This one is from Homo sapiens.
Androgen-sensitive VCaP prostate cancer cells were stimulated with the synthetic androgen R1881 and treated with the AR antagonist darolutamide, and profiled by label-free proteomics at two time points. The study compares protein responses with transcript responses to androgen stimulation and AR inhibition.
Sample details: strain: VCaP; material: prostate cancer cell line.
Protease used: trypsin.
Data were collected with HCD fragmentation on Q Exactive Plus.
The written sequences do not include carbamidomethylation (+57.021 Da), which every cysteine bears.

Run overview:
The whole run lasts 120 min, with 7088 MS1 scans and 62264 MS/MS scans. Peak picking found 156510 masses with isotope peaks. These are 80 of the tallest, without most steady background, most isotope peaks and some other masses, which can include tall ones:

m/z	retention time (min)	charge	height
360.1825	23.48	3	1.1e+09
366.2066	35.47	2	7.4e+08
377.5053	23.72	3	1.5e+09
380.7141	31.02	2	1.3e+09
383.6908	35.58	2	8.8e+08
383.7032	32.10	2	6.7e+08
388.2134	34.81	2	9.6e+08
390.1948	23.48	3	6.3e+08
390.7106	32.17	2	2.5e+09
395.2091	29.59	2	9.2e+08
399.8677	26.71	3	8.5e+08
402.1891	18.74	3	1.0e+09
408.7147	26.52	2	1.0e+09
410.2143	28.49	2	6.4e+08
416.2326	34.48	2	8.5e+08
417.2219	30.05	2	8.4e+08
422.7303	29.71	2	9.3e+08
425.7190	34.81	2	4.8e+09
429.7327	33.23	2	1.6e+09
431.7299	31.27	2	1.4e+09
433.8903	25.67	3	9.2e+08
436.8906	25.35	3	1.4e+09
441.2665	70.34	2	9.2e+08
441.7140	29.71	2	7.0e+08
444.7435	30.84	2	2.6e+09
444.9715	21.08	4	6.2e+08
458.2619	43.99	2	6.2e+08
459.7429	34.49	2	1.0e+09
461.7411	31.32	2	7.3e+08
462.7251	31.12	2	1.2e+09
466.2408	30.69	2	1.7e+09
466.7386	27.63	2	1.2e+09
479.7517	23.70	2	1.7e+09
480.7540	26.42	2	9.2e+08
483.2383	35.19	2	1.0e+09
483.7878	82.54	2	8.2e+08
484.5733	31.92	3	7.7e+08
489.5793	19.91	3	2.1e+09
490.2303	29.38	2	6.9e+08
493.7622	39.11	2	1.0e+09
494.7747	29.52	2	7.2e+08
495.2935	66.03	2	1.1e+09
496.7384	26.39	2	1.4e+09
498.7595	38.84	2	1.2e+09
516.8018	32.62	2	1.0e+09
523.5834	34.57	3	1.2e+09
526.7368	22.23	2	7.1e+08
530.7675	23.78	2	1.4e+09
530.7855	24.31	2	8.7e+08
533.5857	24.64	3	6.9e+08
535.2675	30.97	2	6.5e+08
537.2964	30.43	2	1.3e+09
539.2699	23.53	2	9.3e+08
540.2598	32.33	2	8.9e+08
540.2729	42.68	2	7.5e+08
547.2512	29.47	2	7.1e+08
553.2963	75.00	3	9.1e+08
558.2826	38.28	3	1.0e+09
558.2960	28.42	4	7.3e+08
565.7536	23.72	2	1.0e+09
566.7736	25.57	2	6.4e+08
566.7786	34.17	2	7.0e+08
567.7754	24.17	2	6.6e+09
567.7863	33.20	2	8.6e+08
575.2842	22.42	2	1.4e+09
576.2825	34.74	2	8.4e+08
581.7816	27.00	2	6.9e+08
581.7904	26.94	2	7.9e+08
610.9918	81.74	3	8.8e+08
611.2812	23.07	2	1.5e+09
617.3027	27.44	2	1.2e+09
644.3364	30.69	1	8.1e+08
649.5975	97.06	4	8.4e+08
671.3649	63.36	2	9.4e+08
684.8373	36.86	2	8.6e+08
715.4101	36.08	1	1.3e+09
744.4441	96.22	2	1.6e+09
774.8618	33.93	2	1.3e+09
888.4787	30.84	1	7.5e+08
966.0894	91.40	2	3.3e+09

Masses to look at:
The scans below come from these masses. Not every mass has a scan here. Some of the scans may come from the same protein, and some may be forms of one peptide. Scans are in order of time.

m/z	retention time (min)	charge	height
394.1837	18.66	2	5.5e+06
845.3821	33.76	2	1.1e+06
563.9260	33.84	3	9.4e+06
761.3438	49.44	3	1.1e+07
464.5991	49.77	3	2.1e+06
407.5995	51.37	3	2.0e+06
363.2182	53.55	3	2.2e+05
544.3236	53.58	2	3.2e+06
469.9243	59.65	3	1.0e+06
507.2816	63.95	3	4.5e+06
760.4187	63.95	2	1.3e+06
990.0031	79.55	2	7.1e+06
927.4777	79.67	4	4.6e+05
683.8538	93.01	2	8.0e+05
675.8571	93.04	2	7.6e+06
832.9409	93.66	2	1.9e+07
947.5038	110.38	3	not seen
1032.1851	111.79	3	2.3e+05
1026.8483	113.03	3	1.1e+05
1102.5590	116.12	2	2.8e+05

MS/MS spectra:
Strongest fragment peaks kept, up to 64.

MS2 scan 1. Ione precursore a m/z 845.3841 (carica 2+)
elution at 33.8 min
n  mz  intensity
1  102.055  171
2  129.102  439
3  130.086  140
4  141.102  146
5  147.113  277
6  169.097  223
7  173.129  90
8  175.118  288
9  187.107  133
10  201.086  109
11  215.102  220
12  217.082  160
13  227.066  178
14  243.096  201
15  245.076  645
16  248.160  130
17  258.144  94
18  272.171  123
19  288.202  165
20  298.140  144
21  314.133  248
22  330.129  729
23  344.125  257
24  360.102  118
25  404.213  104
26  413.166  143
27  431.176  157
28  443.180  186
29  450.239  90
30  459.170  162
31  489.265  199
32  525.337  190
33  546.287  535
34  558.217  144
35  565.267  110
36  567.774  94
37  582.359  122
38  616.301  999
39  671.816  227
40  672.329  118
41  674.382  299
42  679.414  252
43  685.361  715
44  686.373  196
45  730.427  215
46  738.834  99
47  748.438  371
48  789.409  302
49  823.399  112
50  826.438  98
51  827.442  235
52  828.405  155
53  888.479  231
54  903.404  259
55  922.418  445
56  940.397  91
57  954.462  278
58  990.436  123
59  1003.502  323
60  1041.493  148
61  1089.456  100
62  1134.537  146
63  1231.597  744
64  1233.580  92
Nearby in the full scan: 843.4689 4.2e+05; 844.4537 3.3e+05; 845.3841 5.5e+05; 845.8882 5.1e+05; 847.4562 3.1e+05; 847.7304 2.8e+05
Suggested sequence: VDDEPMDVDKGPGSTK - firm
Source protein: Protein Red (IK, Q13123)
Ions assigned: 102.055 is E immonium, 129.102 is y1-H2O+, 130.086 is y1-NH3+, 147.113 is y1+, 187.107 is a2+, 215.102 is b2+, 248.160 is y2+, 330.129 is b3+, 344.125 is internal PMD, 360.102 is internal DDE, 431.176 is a4+, 459.170 is b4+, 489.265 is y5+, 546.287 is y6+, 567.774 is y11++, 616.301 is y12++, 671.816 is y13-H2O++, 674.382 is y7+, 789.409 is y8+, 888.479 is y9+, 1003.502 is y10+, 1134.537 is y11+, 1231.597 is y12+

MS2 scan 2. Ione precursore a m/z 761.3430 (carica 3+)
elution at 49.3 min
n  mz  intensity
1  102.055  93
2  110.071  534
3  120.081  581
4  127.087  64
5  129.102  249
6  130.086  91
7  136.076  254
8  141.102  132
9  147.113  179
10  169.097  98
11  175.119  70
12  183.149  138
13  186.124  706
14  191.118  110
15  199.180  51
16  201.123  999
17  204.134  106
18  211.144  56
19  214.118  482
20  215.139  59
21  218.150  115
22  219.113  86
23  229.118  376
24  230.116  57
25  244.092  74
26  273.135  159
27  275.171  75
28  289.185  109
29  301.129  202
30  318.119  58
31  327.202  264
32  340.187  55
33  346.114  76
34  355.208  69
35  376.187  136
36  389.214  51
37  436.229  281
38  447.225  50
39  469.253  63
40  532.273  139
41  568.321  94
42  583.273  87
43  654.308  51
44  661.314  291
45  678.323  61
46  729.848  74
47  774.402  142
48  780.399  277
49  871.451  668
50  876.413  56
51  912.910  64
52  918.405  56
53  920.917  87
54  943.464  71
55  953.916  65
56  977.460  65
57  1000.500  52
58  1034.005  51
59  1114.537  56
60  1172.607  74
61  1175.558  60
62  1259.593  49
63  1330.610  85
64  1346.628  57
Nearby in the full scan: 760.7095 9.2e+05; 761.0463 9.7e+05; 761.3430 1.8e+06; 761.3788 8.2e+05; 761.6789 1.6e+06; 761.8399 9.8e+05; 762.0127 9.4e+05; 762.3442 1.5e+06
Suggested sequence: DIFAM(+15.99)DDKSENEPIENEAAK - firm
Source protein: Succinate--CoA ligase [GDP-forming] subunit beta, mitochondrial (SUCLG2, Q96I99)
Ions assigned: 102.055 is E immonium, 120.081 is F immonium, 129.102 is y1-H2O+, 130.086 is y1-NH3+, 147.113 is y1+, 183.149 is internal PI-CO, 191.118 is internal FA-CO, 201.123 is a2+, 211.144 is internal PI, 218.150 is y2+, 219.113 is internal FA, 229.118 is b2+, 244.092 is internal EN, 289.185 is y3+, 340.187 is internal EPI, 376.187 is b3+, 436.229 is y8++, 447.225 is b4+, 532.273 is y5+, 583.273 is internal PIENE, 654.308 is internal PIENEA, 661.314 is y6+, 774.402 is y7+, 871.451 is y8+, 918.405 is y16++, 953.916 is y17++, 1000.500 is y9+, 1114.537 is y10+, 1330.610 is y12+

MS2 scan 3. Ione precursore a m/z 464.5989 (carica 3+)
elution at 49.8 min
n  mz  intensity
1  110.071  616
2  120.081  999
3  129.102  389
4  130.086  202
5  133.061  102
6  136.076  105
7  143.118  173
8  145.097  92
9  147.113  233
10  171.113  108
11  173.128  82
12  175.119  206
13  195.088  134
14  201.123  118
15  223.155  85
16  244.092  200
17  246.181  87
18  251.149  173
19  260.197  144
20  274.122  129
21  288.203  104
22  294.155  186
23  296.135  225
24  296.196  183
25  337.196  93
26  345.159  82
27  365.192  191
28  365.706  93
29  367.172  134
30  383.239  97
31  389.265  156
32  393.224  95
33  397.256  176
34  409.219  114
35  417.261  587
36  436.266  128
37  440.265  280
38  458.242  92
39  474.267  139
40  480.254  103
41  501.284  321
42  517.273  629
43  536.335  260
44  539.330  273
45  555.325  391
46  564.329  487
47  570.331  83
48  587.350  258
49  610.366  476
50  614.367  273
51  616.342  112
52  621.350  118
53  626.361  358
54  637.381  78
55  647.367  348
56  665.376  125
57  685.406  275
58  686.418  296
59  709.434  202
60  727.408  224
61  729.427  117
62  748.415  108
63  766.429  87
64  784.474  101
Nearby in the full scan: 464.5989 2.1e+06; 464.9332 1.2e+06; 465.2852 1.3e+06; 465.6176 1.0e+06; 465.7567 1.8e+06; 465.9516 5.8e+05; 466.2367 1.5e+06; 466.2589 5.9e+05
Suggested sequence: RLFFTTASAHLK - firm
Source protein: DmX-like protein 1 (DMXL1, Q9Y485)
Ions assigned: 110.071 is H immonium, 120.081 is F immonium, 129.102 is y1-H2O+, 130.086 is y1-NH3+, 147.113 is y1+, 260.197 is y2+, 296.135 is internal SAH, 367.172 is internal ASAH, 389.265 is a3+, 397.256 is y3+, 409.219 is internal SAHL, 417.261 is b3+, 536.335 is a4+, 555.325 is y5+, 564.329 is b4+, 626.361 is y6+, 637.381 is a5+, 647.367 is b5-H2O+, 665.376 is b5+, 727.408 is y7+, 748.415 is b6-H2O+, 766.429 is b6+
Likely co-fragmented peptide: KVLCLAVAVGHVK, charge 3, m/z 465.29; its peaks: 246.181 is y2+, 383.239 is y3+, 501.284 is b4+, 539.330 is y5+, 610.366 is y6+, 614.367 is b5+, 685.406 is b6+, 709.434 is y7+, 784.474 is b7+

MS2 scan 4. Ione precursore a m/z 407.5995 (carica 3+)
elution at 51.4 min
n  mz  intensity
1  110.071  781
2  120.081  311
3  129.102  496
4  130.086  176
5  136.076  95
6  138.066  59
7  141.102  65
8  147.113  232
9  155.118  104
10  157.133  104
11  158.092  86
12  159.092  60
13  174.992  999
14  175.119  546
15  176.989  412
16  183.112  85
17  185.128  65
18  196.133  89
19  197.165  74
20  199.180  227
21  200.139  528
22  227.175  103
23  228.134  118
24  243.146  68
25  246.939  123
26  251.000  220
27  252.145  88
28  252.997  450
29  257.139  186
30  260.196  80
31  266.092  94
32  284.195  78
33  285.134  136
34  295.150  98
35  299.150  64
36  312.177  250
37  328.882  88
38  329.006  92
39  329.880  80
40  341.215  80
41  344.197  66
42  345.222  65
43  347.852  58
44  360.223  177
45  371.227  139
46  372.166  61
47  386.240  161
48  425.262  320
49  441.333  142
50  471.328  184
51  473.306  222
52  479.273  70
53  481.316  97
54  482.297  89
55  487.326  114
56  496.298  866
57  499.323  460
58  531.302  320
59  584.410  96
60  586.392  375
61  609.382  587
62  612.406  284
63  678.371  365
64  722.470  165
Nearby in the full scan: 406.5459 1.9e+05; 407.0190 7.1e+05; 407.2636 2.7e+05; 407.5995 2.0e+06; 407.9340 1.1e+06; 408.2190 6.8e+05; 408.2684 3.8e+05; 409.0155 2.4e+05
Suggested sequence: KSGIIIIAIHR - firm
Source protein: Metalloreductase STEAP4 (STEAP4, Q687X5)
Ions assigned: 110.071 is H immonium, 158.092 is y1-NH3+, 175.119 is y1+, 284.195 is internal GII, 295.150 is y2-NH3+, 312.177 is y2+, 371.227 is internal SGII, 386.240 is b4+, 425.262 is y3+, 471.328 is a5+, 479.273 is y4-NH3+, 481.316 is b5-H2O+, 482.297 is b5-NH3+, 496.298 is y4+, 499.323 is b5+, 584.410 is a6+, 609.382 is y5+, 612.406 is b6+, 722.470 is y6+

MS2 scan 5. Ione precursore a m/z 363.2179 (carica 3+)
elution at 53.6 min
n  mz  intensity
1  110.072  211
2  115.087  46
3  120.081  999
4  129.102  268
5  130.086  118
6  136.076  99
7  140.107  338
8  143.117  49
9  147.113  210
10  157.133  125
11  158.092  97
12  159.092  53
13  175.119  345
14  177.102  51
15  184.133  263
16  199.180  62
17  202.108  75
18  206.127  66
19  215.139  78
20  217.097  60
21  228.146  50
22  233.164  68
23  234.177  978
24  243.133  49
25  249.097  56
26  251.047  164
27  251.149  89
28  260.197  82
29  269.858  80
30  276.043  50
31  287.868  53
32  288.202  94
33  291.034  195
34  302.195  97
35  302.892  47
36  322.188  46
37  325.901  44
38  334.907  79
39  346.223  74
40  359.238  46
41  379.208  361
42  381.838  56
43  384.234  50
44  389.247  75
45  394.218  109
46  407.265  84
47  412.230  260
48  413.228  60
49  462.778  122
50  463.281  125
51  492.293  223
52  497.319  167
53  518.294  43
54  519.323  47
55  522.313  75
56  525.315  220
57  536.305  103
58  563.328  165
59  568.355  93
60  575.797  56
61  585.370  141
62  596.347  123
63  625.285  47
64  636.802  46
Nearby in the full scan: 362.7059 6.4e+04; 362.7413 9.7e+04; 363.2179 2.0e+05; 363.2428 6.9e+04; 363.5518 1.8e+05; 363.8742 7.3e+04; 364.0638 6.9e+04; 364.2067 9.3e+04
Suggested sequence: RAPSIALGFR - firm
Source protein: Major facilitator superfamily domain-containing protein 10 (MFSD10, Q14728)
Ions assigned: 120.081 is F immonium, 158.092 is y1-NH3+, 175.119 is y1+, 228.146 is b2+, 322.188 is y2+, 379.208 is y3+, 384.234 is a4+, 394.218 is b4-H2O+, 412.230 is b4+, 492.293 is y4+, 497.319 is a5+, 525.315 is b5+, 563.328 is y5+, 568.355 is a6+, 596.347 is b6+

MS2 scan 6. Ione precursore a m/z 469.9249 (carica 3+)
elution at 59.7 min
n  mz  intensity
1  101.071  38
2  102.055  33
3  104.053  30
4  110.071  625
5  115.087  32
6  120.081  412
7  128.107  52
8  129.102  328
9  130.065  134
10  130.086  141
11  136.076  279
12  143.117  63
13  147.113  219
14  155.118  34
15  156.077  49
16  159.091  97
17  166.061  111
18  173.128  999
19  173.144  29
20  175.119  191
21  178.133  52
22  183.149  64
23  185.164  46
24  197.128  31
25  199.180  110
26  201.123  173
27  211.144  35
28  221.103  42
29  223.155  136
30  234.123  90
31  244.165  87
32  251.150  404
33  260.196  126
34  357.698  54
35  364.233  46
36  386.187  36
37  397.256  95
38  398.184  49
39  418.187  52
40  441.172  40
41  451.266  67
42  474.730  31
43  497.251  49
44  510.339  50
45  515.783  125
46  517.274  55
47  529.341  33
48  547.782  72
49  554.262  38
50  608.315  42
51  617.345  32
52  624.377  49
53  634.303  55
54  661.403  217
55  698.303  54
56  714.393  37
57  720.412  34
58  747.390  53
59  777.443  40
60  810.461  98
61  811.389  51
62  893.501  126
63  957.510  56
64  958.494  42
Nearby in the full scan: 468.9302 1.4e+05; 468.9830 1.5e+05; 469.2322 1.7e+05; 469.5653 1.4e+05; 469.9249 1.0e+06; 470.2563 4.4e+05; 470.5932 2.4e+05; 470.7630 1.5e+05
Suggested sequence: SLLHM(+15.99)WNLHLK - firm
Source protein: DmX-like protein 1 (DMXL1, Q9Y485)
Ions assigned: 104.053 is M immonium, 110.071 is H immonium, 129.102 is y1-H2O+, 130.086 is y1-NH3+, 147.113 is y1+, 159.091 is W immonium, 173.128 is a2+, 201.123 is b2+, 223.155 is internal LH-CO, 251.150 is internal LH, 260.196 is y2+, 364.233 is internal LLH, 397.256 is y3+, 398.184 is internal LHM(+15.99), 451.266 is b4+, 497.251 is b8-H2O++, 510.339 is y4+, 515.783 is y8-CH4SO++, 547.782 is y8++, 624.377 is y5+, 810.461 is y6+, 893.501 is y7-CH4SO+

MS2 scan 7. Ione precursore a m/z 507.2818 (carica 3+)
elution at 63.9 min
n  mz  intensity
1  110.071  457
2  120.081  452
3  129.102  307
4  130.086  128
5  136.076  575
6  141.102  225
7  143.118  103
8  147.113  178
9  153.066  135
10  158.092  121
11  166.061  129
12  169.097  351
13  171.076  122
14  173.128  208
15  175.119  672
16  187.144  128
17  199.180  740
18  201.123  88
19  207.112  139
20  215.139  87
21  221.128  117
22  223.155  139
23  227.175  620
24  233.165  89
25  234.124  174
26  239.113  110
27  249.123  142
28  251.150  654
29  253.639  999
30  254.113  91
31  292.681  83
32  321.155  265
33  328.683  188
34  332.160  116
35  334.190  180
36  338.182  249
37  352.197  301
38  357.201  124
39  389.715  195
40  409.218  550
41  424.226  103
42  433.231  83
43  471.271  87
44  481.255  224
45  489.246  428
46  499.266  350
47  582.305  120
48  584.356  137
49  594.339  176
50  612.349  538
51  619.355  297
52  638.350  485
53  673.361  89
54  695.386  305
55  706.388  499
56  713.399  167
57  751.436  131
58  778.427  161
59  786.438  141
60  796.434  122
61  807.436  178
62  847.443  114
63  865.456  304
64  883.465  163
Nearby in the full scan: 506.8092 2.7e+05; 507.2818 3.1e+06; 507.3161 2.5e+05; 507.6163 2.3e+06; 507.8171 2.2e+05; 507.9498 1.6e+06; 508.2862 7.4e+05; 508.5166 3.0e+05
Suggested sequence: LHTFLTTSLPAYR - firm
Source protein: DmX-like protein 1 (DMXL1, Q9Y485)
Ions assigned: 110.071 is H immonium, 120.081 is F immonium, 136.076 is Y immonium, 141.102 is internal PA-CO, 158.092 is y1-NH3+, 169.097 is internal PA, 173.128 is internal SL-CO, 175.119 is y1+, 187.144 is internal LT-CO, 201.123 is internal SL, 215.139 is internal LT, 221.128 is internal TF-CO, 223.155 is a2+, 239.113 is internal HT, 249.123 is internal TF, 251.150 is b2+, 253.639 is y4++, 321.155 is y2-NH3+, 332.160 is internal PAY, 334.190 is b3-H2O+, 338.182 is y2+, 352.197 is b3+, 357.201 is b6++, 409.218 is y3+, 471.271 is a4+, 481.255 is b4-H2O+, 489.246 is y4-NH3+, 499.266 is b4+, 584.356 is a5+, 594.339 is b5-H2O+, 612.349 is b5+, 619.355 is y5+, 673.361 is b12++, 695.386 is b6-H2O+, 706.388 is y6+, 713.399 is b6+, 796.434 is b7-H2O+, 807.436 is y7+, 883.465 is b8-H2O+

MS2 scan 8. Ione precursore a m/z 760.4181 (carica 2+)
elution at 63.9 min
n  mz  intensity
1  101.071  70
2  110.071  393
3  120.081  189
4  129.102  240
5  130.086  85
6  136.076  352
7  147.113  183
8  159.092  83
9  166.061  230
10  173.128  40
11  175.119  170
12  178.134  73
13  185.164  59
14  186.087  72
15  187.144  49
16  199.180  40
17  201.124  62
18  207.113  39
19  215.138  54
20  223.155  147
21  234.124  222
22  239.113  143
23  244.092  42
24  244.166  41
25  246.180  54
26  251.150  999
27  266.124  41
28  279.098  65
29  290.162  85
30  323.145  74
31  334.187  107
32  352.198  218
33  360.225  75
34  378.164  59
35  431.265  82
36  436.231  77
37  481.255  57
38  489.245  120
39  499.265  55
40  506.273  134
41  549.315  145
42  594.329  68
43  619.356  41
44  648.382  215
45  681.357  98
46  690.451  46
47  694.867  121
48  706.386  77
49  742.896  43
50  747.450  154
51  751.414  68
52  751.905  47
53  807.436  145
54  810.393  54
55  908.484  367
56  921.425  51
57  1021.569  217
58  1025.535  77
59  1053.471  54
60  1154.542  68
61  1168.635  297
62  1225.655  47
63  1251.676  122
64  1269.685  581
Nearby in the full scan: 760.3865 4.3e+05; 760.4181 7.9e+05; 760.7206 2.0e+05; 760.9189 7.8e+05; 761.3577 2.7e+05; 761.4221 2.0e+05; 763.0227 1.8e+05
Same neutral mass as scan 7, in a different charge state and at about the same time. Recurring here: scan 7's b2+, b3+, b4+, y1+, y5+, y6+ and y7+.
Suggested sequence: LHTFLTTSLPAYR - firm
Source protein: DmX-like protein 1 (DMXL1, Q9Y485)
Ions assigned: 110.071 is H immonium, 120.081 is F immonium, 136.076 is Y immonium, 173.128 is internal SL-CO, 175.119 is y1+, 187.144 is internal LT-CO, 201.124 is internal SL, 215.138 is internal LT, 223.155 is a2+, 239.113 is internal HT, 251.150 is b2+, 334.187 is b3-H2O+, 352.198 is b3+, 481.255 is b4-H2O+, 489.245 is y4-NH3+, 499.265 is b4+, 506.273 is y4+, 619.356 is y5+, 694.867 is y12-H2O++, 706.386 is y6+, 751.414 is prec-H2O++, 751.905 is prec-NH3++, 807.436 is y7+, 908.484 is y8+, 1021.569 is y9+, 1168.635 is y10+, 1251.676 is y11-H2O+, 1269.685 is y11+

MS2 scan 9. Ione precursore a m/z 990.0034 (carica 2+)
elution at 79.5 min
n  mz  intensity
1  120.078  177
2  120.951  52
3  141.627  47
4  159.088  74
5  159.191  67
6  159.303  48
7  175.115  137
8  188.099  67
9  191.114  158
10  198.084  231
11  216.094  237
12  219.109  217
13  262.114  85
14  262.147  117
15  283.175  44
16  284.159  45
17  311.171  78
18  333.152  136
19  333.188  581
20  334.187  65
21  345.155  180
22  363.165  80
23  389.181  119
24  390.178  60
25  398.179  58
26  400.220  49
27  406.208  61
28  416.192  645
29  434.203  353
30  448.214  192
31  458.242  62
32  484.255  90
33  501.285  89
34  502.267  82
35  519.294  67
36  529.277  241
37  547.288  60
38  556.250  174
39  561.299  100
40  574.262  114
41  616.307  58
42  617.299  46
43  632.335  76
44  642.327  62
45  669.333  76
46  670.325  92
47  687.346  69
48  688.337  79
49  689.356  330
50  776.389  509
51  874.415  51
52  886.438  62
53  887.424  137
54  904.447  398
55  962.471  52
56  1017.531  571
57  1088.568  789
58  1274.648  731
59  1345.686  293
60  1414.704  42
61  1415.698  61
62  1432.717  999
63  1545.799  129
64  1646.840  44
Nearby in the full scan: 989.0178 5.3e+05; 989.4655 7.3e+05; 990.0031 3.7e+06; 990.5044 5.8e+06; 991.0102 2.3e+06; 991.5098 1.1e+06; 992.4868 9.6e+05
Suggested sequence: AFNTISAWALQSGALDASR - firm
Source protein: Metalloreductase STEAP4 (STEAP4, Q687X5)
Ions assigned: 120.078 is F immonium, 333.152 is b3+, 333.188 is y3+, 345.155 is internal SAW, 363.165 is internal FNT, 400.220 is internal ALQS, 406.208 is a4+, 416.192 is b4-H2O+, 434.203 is b4+, 448.214 is y4+, 458.242 is internal ISAW, 519.294 is a5+, 529.277 is b5-H2O+, 547.288 is b5+, 561.299 is y5+, 616.307 is b6-H2O+, 632.335 is y6+, 687.346 is b7-H2O+, 689.356 is y7+, 776.389 is y8+, 874.415 is b8-NH3+, 886.438 is y9-H2O+, 887.424 is y9-NH3+, 904.447 is y9+, 962.471 is b9+, 1017.531 is y10+, 1088.568 is y11+, 1274.648 is y12+, 1345.686 is y13+, 1414.704 is y14-H2O+, 1415.698 is y14-NH3+, 1432.717 is y14+, 1545.799 is y15+

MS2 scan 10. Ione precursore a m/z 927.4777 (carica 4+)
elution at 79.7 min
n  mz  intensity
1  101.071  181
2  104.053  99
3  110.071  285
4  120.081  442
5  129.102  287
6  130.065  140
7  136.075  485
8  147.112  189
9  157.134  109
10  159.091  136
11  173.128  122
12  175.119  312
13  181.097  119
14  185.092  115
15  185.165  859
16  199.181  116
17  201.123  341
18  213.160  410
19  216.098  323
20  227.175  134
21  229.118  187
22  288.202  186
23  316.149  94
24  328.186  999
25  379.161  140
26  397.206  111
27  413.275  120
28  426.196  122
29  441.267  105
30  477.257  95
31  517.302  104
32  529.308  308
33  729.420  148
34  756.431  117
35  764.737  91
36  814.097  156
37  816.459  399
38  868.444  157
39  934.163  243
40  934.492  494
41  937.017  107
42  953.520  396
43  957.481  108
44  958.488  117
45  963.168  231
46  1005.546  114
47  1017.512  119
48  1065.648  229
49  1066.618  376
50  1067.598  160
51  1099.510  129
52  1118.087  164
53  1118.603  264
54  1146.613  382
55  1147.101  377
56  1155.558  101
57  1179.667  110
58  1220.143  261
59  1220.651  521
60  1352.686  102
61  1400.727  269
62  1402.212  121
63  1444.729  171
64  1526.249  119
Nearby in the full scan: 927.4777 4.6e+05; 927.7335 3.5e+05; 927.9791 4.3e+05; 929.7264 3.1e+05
Suggested sequence: VIDLSQYSPTYFGPEHAQ(+0.98)VLSGHLLHSSLPGLSR - fair
Source protein: DmX-like protein 1 (DMXL1, Q9Y485), if the peptide is right
Ions assigned: 101.071 is Q immonium, 110.071 is H immonium, 120.081 is F immonium, 136.075 is Y immonium, 173.128 is internal LS-CO, 175.119 is y1+, 185.092 is internal SP, 185.165 is a2+, 199.181 is internal LL-CO, 201.123 is internal LS, 213.160 is b2+, 216.098 is internal SQ, 227.175 is internal LL, 229.118 is internal ID, 316.149 is internal DLS, 328.186 is b3+, 379.161 is internal SQY, 413.275 is a4+, 441.267 is b4+, 477.257 is y9++, 529.308 is y5+, 729.420 is y7+, 814.097 is y23+++, 816.459 is y8+, 868.444 is y24+++, 934.492 is y26+++, 937.017 is y18++, 953.520 is y9+, 1005.546 is y19++, 1066.618 is y10+, 1118.603 is y21++, 1147.101 is y22++, 1179.667 is y11+, 1220.651 is y23++, 1352.686 is y25++, 1444.729 is y27++, 1526.249 is y28++

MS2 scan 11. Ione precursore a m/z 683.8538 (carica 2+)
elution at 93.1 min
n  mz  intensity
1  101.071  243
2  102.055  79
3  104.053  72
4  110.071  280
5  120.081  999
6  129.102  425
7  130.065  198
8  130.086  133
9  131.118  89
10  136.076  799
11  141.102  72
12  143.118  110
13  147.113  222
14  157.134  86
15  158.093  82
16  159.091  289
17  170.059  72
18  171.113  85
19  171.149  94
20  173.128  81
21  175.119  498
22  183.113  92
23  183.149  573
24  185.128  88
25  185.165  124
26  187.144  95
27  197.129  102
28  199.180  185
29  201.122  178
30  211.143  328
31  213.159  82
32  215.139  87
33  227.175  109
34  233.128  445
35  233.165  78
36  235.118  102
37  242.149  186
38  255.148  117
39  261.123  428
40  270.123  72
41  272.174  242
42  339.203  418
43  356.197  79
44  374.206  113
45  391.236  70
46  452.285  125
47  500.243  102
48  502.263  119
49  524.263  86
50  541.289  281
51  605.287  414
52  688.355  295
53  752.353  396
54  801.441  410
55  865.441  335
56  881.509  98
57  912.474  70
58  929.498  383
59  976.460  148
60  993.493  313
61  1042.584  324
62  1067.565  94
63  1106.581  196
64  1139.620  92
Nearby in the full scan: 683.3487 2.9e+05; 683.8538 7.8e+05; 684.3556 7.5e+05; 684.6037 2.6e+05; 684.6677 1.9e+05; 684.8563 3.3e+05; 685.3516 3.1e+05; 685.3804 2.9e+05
Suggested sequence: YPLQLFPM(+15.99)WR - firm
Source protein: Metalloreductase STEAP4 (STEAP4, Q687X5)
Ions assigned: 101.071 is Q immonium, 104.053 is M immonium, 120.081 is F immonium, 136.076 is Y immonium, 158.093 is y1-NH3+, 159.091 is W immonium, 175.119 is y1+, 183.149 is internal PL-CO, 211.143 is internal PL, 233.128 is a2+, 242.149 is internal LQ, 261.123 is b2+, 339.203 is internal PLQ, 356.197 is b3-H2O+, 374.206 is b3+, 452.285 is internal PLQL, 502.263 is b4+, 541.289 is y4-CH4SO+, 605.287 is y4+, 688.355 is y5-CH4SO+, 752.353 is y5+, 801.441 is y6-CH4SO+, 865.441 is y6+, 929.498 is y7-CH4SO+, 976.460 is y7-NH3+, 993.493 is y7+, 1042.584 is y8-CH4SO+, 1106.581 is y8+

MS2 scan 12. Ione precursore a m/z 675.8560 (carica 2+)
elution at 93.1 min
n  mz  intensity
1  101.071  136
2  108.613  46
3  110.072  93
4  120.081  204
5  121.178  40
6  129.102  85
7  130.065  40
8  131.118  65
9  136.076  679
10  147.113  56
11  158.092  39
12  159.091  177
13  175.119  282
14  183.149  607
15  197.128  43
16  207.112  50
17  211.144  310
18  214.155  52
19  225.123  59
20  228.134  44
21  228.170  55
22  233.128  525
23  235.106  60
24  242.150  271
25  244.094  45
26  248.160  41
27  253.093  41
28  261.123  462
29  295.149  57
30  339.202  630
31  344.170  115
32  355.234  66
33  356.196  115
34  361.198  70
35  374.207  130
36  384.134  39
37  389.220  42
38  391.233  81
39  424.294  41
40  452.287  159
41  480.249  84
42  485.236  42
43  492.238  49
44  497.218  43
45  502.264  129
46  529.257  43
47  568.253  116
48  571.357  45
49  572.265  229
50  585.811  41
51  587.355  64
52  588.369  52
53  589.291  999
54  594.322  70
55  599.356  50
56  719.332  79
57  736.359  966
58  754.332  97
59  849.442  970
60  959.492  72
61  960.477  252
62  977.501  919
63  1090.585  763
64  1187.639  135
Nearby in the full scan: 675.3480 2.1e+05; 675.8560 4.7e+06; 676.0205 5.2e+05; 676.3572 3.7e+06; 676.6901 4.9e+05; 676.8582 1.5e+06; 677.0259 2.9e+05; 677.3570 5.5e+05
Against scan 11, the neutral mass is about 16.00 Da lighter. Recurring here: that scan's b2+, b3+, b4+ and y1+. Shifted by that mass: scan 11's y4+ to 589.291, y5+ to 736.359, y6+ to 849.442, y7+ to 977.501, y8+ to 1090.585.
Suggested sequence: YPLQLFPMWR - firm
Source protein: Metalloreductase STEAP4 (STEAP4, Q687X5)
Ions assigned: 101.071 is Q immonium, 120.081 is F immonium, 136.076 is Y immonium, 158.092 is y1-NH3+, 159.091 is W immonium, 175.119 is y1+, 183.149 is internal PL-CO, 211.144 is internal PL, 214.155 is internal LQ-CO, 233.128 is a2+, 242.150 is internal LQ, 261.123 is b2+, 339.202 is internal PLQ, 344.170 is y2-NH3+, 355.234 is internal LQL, 356.196 is b3-H2O+, 361.198 is y2+, 374.207 is b3+, 389.220 is internal QLF, 452.287 is internal PLQL, 485.236 is b4-NH3+, 492.238 is y3+, 502.264 is b4+, 572.265 is y4-NH3+, 585.811 is y9-NH3++, 589.291 is y4+, 594.322 is y9++, 599.356 is internal PLQLF, 719.332 is y5-NH3+, 736.359 is y5+, 849.442 is y6+, 960.477 is y7-NH3+, 977.501 is y7+, 1090.585 is y8+, 1187.639 is y9+

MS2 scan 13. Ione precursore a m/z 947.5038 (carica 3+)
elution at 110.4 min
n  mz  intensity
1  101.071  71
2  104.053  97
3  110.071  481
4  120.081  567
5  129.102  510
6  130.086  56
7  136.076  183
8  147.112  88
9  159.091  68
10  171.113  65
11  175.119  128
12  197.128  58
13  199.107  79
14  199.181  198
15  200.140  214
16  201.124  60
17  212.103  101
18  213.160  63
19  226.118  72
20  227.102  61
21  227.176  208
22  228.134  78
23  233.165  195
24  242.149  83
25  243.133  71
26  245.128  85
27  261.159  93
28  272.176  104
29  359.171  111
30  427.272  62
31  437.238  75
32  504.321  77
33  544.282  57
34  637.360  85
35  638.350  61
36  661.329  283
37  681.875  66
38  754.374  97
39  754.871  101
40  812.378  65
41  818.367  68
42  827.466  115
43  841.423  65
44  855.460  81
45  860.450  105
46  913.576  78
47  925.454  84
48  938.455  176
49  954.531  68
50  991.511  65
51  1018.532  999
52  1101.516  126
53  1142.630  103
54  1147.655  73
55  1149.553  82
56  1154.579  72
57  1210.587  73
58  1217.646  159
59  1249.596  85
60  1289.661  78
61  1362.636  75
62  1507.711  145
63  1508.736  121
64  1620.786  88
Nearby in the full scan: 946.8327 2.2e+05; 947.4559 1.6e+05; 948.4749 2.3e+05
Suggested sequence: FIPPELSIWDYFIAKPFLPSSQSR isolated at M+2 - fair
Source protein: DmX-like protein 1 (DMXL1, Q9Y485), if the peptide is right
Ions assigned: 101.071 is Q immonium, 120.081 is F immonium, 136.076 is Y immonium, 159.091 is W immonium, 175.119 is y1+, 233.165 is a2+, 245.128 is y2-NH3+, 261.159 is b2+, 437.238 is internal IPPE, 661.329 is y6+, 1018.532 is y9+, 1217.646 is y11+, 1289.661 is y22++, 1508.736 is b12+

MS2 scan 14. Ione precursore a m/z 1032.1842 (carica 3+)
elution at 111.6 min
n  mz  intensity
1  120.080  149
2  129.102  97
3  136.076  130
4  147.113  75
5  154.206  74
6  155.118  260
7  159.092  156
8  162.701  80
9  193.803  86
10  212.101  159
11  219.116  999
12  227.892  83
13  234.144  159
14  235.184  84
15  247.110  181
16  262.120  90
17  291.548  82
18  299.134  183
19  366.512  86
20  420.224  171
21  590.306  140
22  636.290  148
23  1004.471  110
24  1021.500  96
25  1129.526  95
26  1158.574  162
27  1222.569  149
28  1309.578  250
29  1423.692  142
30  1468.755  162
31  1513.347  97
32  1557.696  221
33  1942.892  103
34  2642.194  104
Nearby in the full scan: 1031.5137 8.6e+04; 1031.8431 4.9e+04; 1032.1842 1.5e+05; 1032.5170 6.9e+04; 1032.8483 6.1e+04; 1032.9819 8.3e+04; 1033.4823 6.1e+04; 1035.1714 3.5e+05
Suggested sequence: M(+15.99)VPNSSFTSLSSAAIDHQIEVLLSEWSK isolated at M+2 - tentative
Source protein: DmX-like protein 1 (DMXL1, Q9Y485), if the peptide is right
Ions assigned: 120.080 is F immonium, 129.102 is y1-H2O+, 147.113 is y1+, 159.092 is W immonium, 212.101 is internal PN, 219.116 is a2+, 234.144 is y2+, 247.110 is b2+, 299.134 is internal PNS, 420.224 is y3+, 636.290 is y5+, 1423.692 is y26++, 1468.755 is y12+

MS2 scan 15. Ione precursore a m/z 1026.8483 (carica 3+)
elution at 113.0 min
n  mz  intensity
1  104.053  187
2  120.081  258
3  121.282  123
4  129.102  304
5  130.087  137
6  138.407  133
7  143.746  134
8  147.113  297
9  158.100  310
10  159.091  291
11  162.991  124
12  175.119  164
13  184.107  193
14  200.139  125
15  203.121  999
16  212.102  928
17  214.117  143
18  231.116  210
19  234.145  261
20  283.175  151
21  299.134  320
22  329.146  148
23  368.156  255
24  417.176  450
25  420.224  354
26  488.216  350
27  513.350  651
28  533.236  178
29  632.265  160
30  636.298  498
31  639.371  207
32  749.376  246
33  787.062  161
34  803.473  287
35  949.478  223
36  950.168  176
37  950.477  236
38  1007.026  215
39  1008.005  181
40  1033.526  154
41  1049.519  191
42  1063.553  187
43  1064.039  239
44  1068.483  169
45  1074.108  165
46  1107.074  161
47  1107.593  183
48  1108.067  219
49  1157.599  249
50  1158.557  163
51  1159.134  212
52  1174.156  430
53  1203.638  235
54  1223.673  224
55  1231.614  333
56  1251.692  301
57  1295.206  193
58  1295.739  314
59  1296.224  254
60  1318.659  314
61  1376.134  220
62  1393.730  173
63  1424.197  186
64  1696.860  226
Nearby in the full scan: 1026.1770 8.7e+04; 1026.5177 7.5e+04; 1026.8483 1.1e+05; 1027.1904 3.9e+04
Suggested sequence: MVPN(+0.98)SSFTSLSSAAIDHQIEVLLSEWSK isolated at M+1 - tentative or MVPNSSFTSLSSAAIDHQIEVLLSEWSK isolated at M+2 - tentative
Deamidation and a 13C precursor both add about 1 Da.
Source protein: DmX-like protein 1 (DMXL1, Q9Y485)
Ions assigned, assuming the first: 104.053 is M immonium, 120.081 is F immonium, 129.102 is y1-H2O+, 130.087 is y1-NH3+, 147.113 is y1+, 159.091 is W immonium, 203.121 is a2+, 231.116 is b2+, 234.145 is y2+, 420.224 is y3+, 636.298 is y5+, 749.376 is y6+, 1007.026 is y18++, 1063.553 is y19++, 1107.074 is y20++, 1157.599 is y21++, 1424.197 is y26++

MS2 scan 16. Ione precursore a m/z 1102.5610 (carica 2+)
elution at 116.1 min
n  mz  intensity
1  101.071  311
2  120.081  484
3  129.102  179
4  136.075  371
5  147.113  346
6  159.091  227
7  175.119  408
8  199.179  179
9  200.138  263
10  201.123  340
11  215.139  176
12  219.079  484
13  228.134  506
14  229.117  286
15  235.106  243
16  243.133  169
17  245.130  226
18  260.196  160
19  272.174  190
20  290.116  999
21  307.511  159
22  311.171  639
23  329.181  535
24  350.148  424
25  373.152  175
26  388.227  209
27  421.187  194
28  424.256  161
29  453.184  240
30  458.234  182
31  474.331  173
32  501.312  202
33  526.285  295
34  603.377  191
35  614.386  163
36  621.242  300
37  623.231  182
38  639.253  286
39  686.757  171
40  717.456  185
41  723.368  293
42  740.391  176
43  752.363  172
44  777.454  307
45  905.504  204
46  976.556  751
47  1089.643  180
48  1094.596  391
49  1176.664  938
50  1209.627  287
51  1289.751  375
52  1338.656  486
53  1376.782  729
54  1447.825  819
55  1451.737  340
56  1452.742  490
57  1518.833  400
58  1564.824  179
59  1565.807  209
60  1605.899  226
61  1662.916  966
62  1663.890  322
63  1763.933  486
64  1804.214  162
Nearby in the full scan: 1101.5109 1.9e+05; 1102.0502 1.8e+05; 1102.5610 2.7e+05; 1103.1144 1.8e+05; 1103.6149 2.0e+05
Suggested sequence: SMAYWILEDYSGALETLIK isolated at M+1 - firm
Source protein: DmX-like protein 1 (DMXL1, Q9Y485)
Ions assigned: 129.102 is y1-H2O+, 136.075 is Y immonium, 147.113 is y1+, 159.091 is W immonium, 219.079 is b2+, 260.196 is y2+, 290.116 is b3+, 329.181 is internal SGAL, 421.187 is internal AYW, 453.184 is b4+, 474.331 is y4+, 603.377 is y5+, 621.242 is b5-H2O+, 639.253 is b5+, 1094.596 is y10+, 1209.627 is y11+, 1338.656 is y12+, 1451.737 is y13+, 1452.742 is y13+ iso1, 1564.824 is y14+

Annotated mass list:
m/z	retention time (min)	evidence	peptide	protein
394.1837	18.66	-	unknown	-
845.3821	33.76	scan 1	VDDEPMDVDKGPGSTK	IK
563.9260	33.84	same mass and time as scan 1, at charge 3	VDDEPMDVDKGPGSTK	IK
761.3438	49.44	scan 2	DIFAM(+15.99)DDKSENEPIENEAAK	SUCLG2
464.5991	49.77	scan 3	RLFFTTASAHLK	DMXL1
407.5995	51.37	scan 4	KSGIIIIAIHR	STEAP4
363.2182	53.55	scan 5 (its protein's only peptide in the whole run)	RAPSIALGFR	MFSD10 (rests on one peptide)
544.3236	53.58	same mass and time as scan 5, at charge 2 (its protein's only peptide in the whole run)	RAPSIALGFR	MFSD10 (rests on one peptide)
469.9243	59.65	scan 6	SLLHM(+15.99)WNLHLK	DMXL1
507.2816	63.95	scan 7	LHTFLTTSLPAYR	DMXL1
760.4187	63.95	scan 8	LHTFLTTSLPAYR	DMXL1
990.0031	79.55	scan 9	AFNTISAWALQSGALDASR	STEAP4
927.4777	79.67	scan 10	VIDLSQYSPTYFGPEHAQ(+0.98)VLSGHLLHSSLPGLSR (uncertain)	DMXL1, if the peptide is right
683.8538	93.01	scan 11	YPLQLFPM(+15.99)WR	STEAP4
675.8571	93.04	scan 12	YPLQLFPMWR	STEAP4
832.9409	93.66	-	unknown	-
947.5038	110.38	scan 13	FIPPELSIWDYFIAKPFLPSSQSR isolated at M+2 (uncertain)	DMXL1, if the peptide is right
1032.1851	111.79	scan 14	M(+15.99)VPNSSFTSLSSAAIDHQIEVLLSEWSK isolated at M+2 (uncertain)	DMXL1, if the peptide is right
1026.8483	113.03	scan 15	MVPN(+0.98)SSFTSLSSAAIDHQIEVLLSEWSK isolated at M+1 (uncertain)	DMXL1
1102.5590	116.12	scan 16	SMAYWILEDYSGALETLIK isolated at M+1	DMXL1

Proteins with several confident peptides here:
- Scans 3, 6, 7, 8, 15 and 16: 5 peptides of DmX-like protein 1 (DMXL1, Q9Y485). These scans cover residues 461-488, 880-890, 1549-1561, 1774-1792 and 1856-1867 of its 3027 residues. Scans 10, 13 and 14 may belong here too.
- Scans 4, 9, 11 and 12: 3 peptides of Metalloreductase STEAP4 (STEAP4, Q687X5). These scans cover residues 73-83, 133-151 and 192-201 of its 459 residues.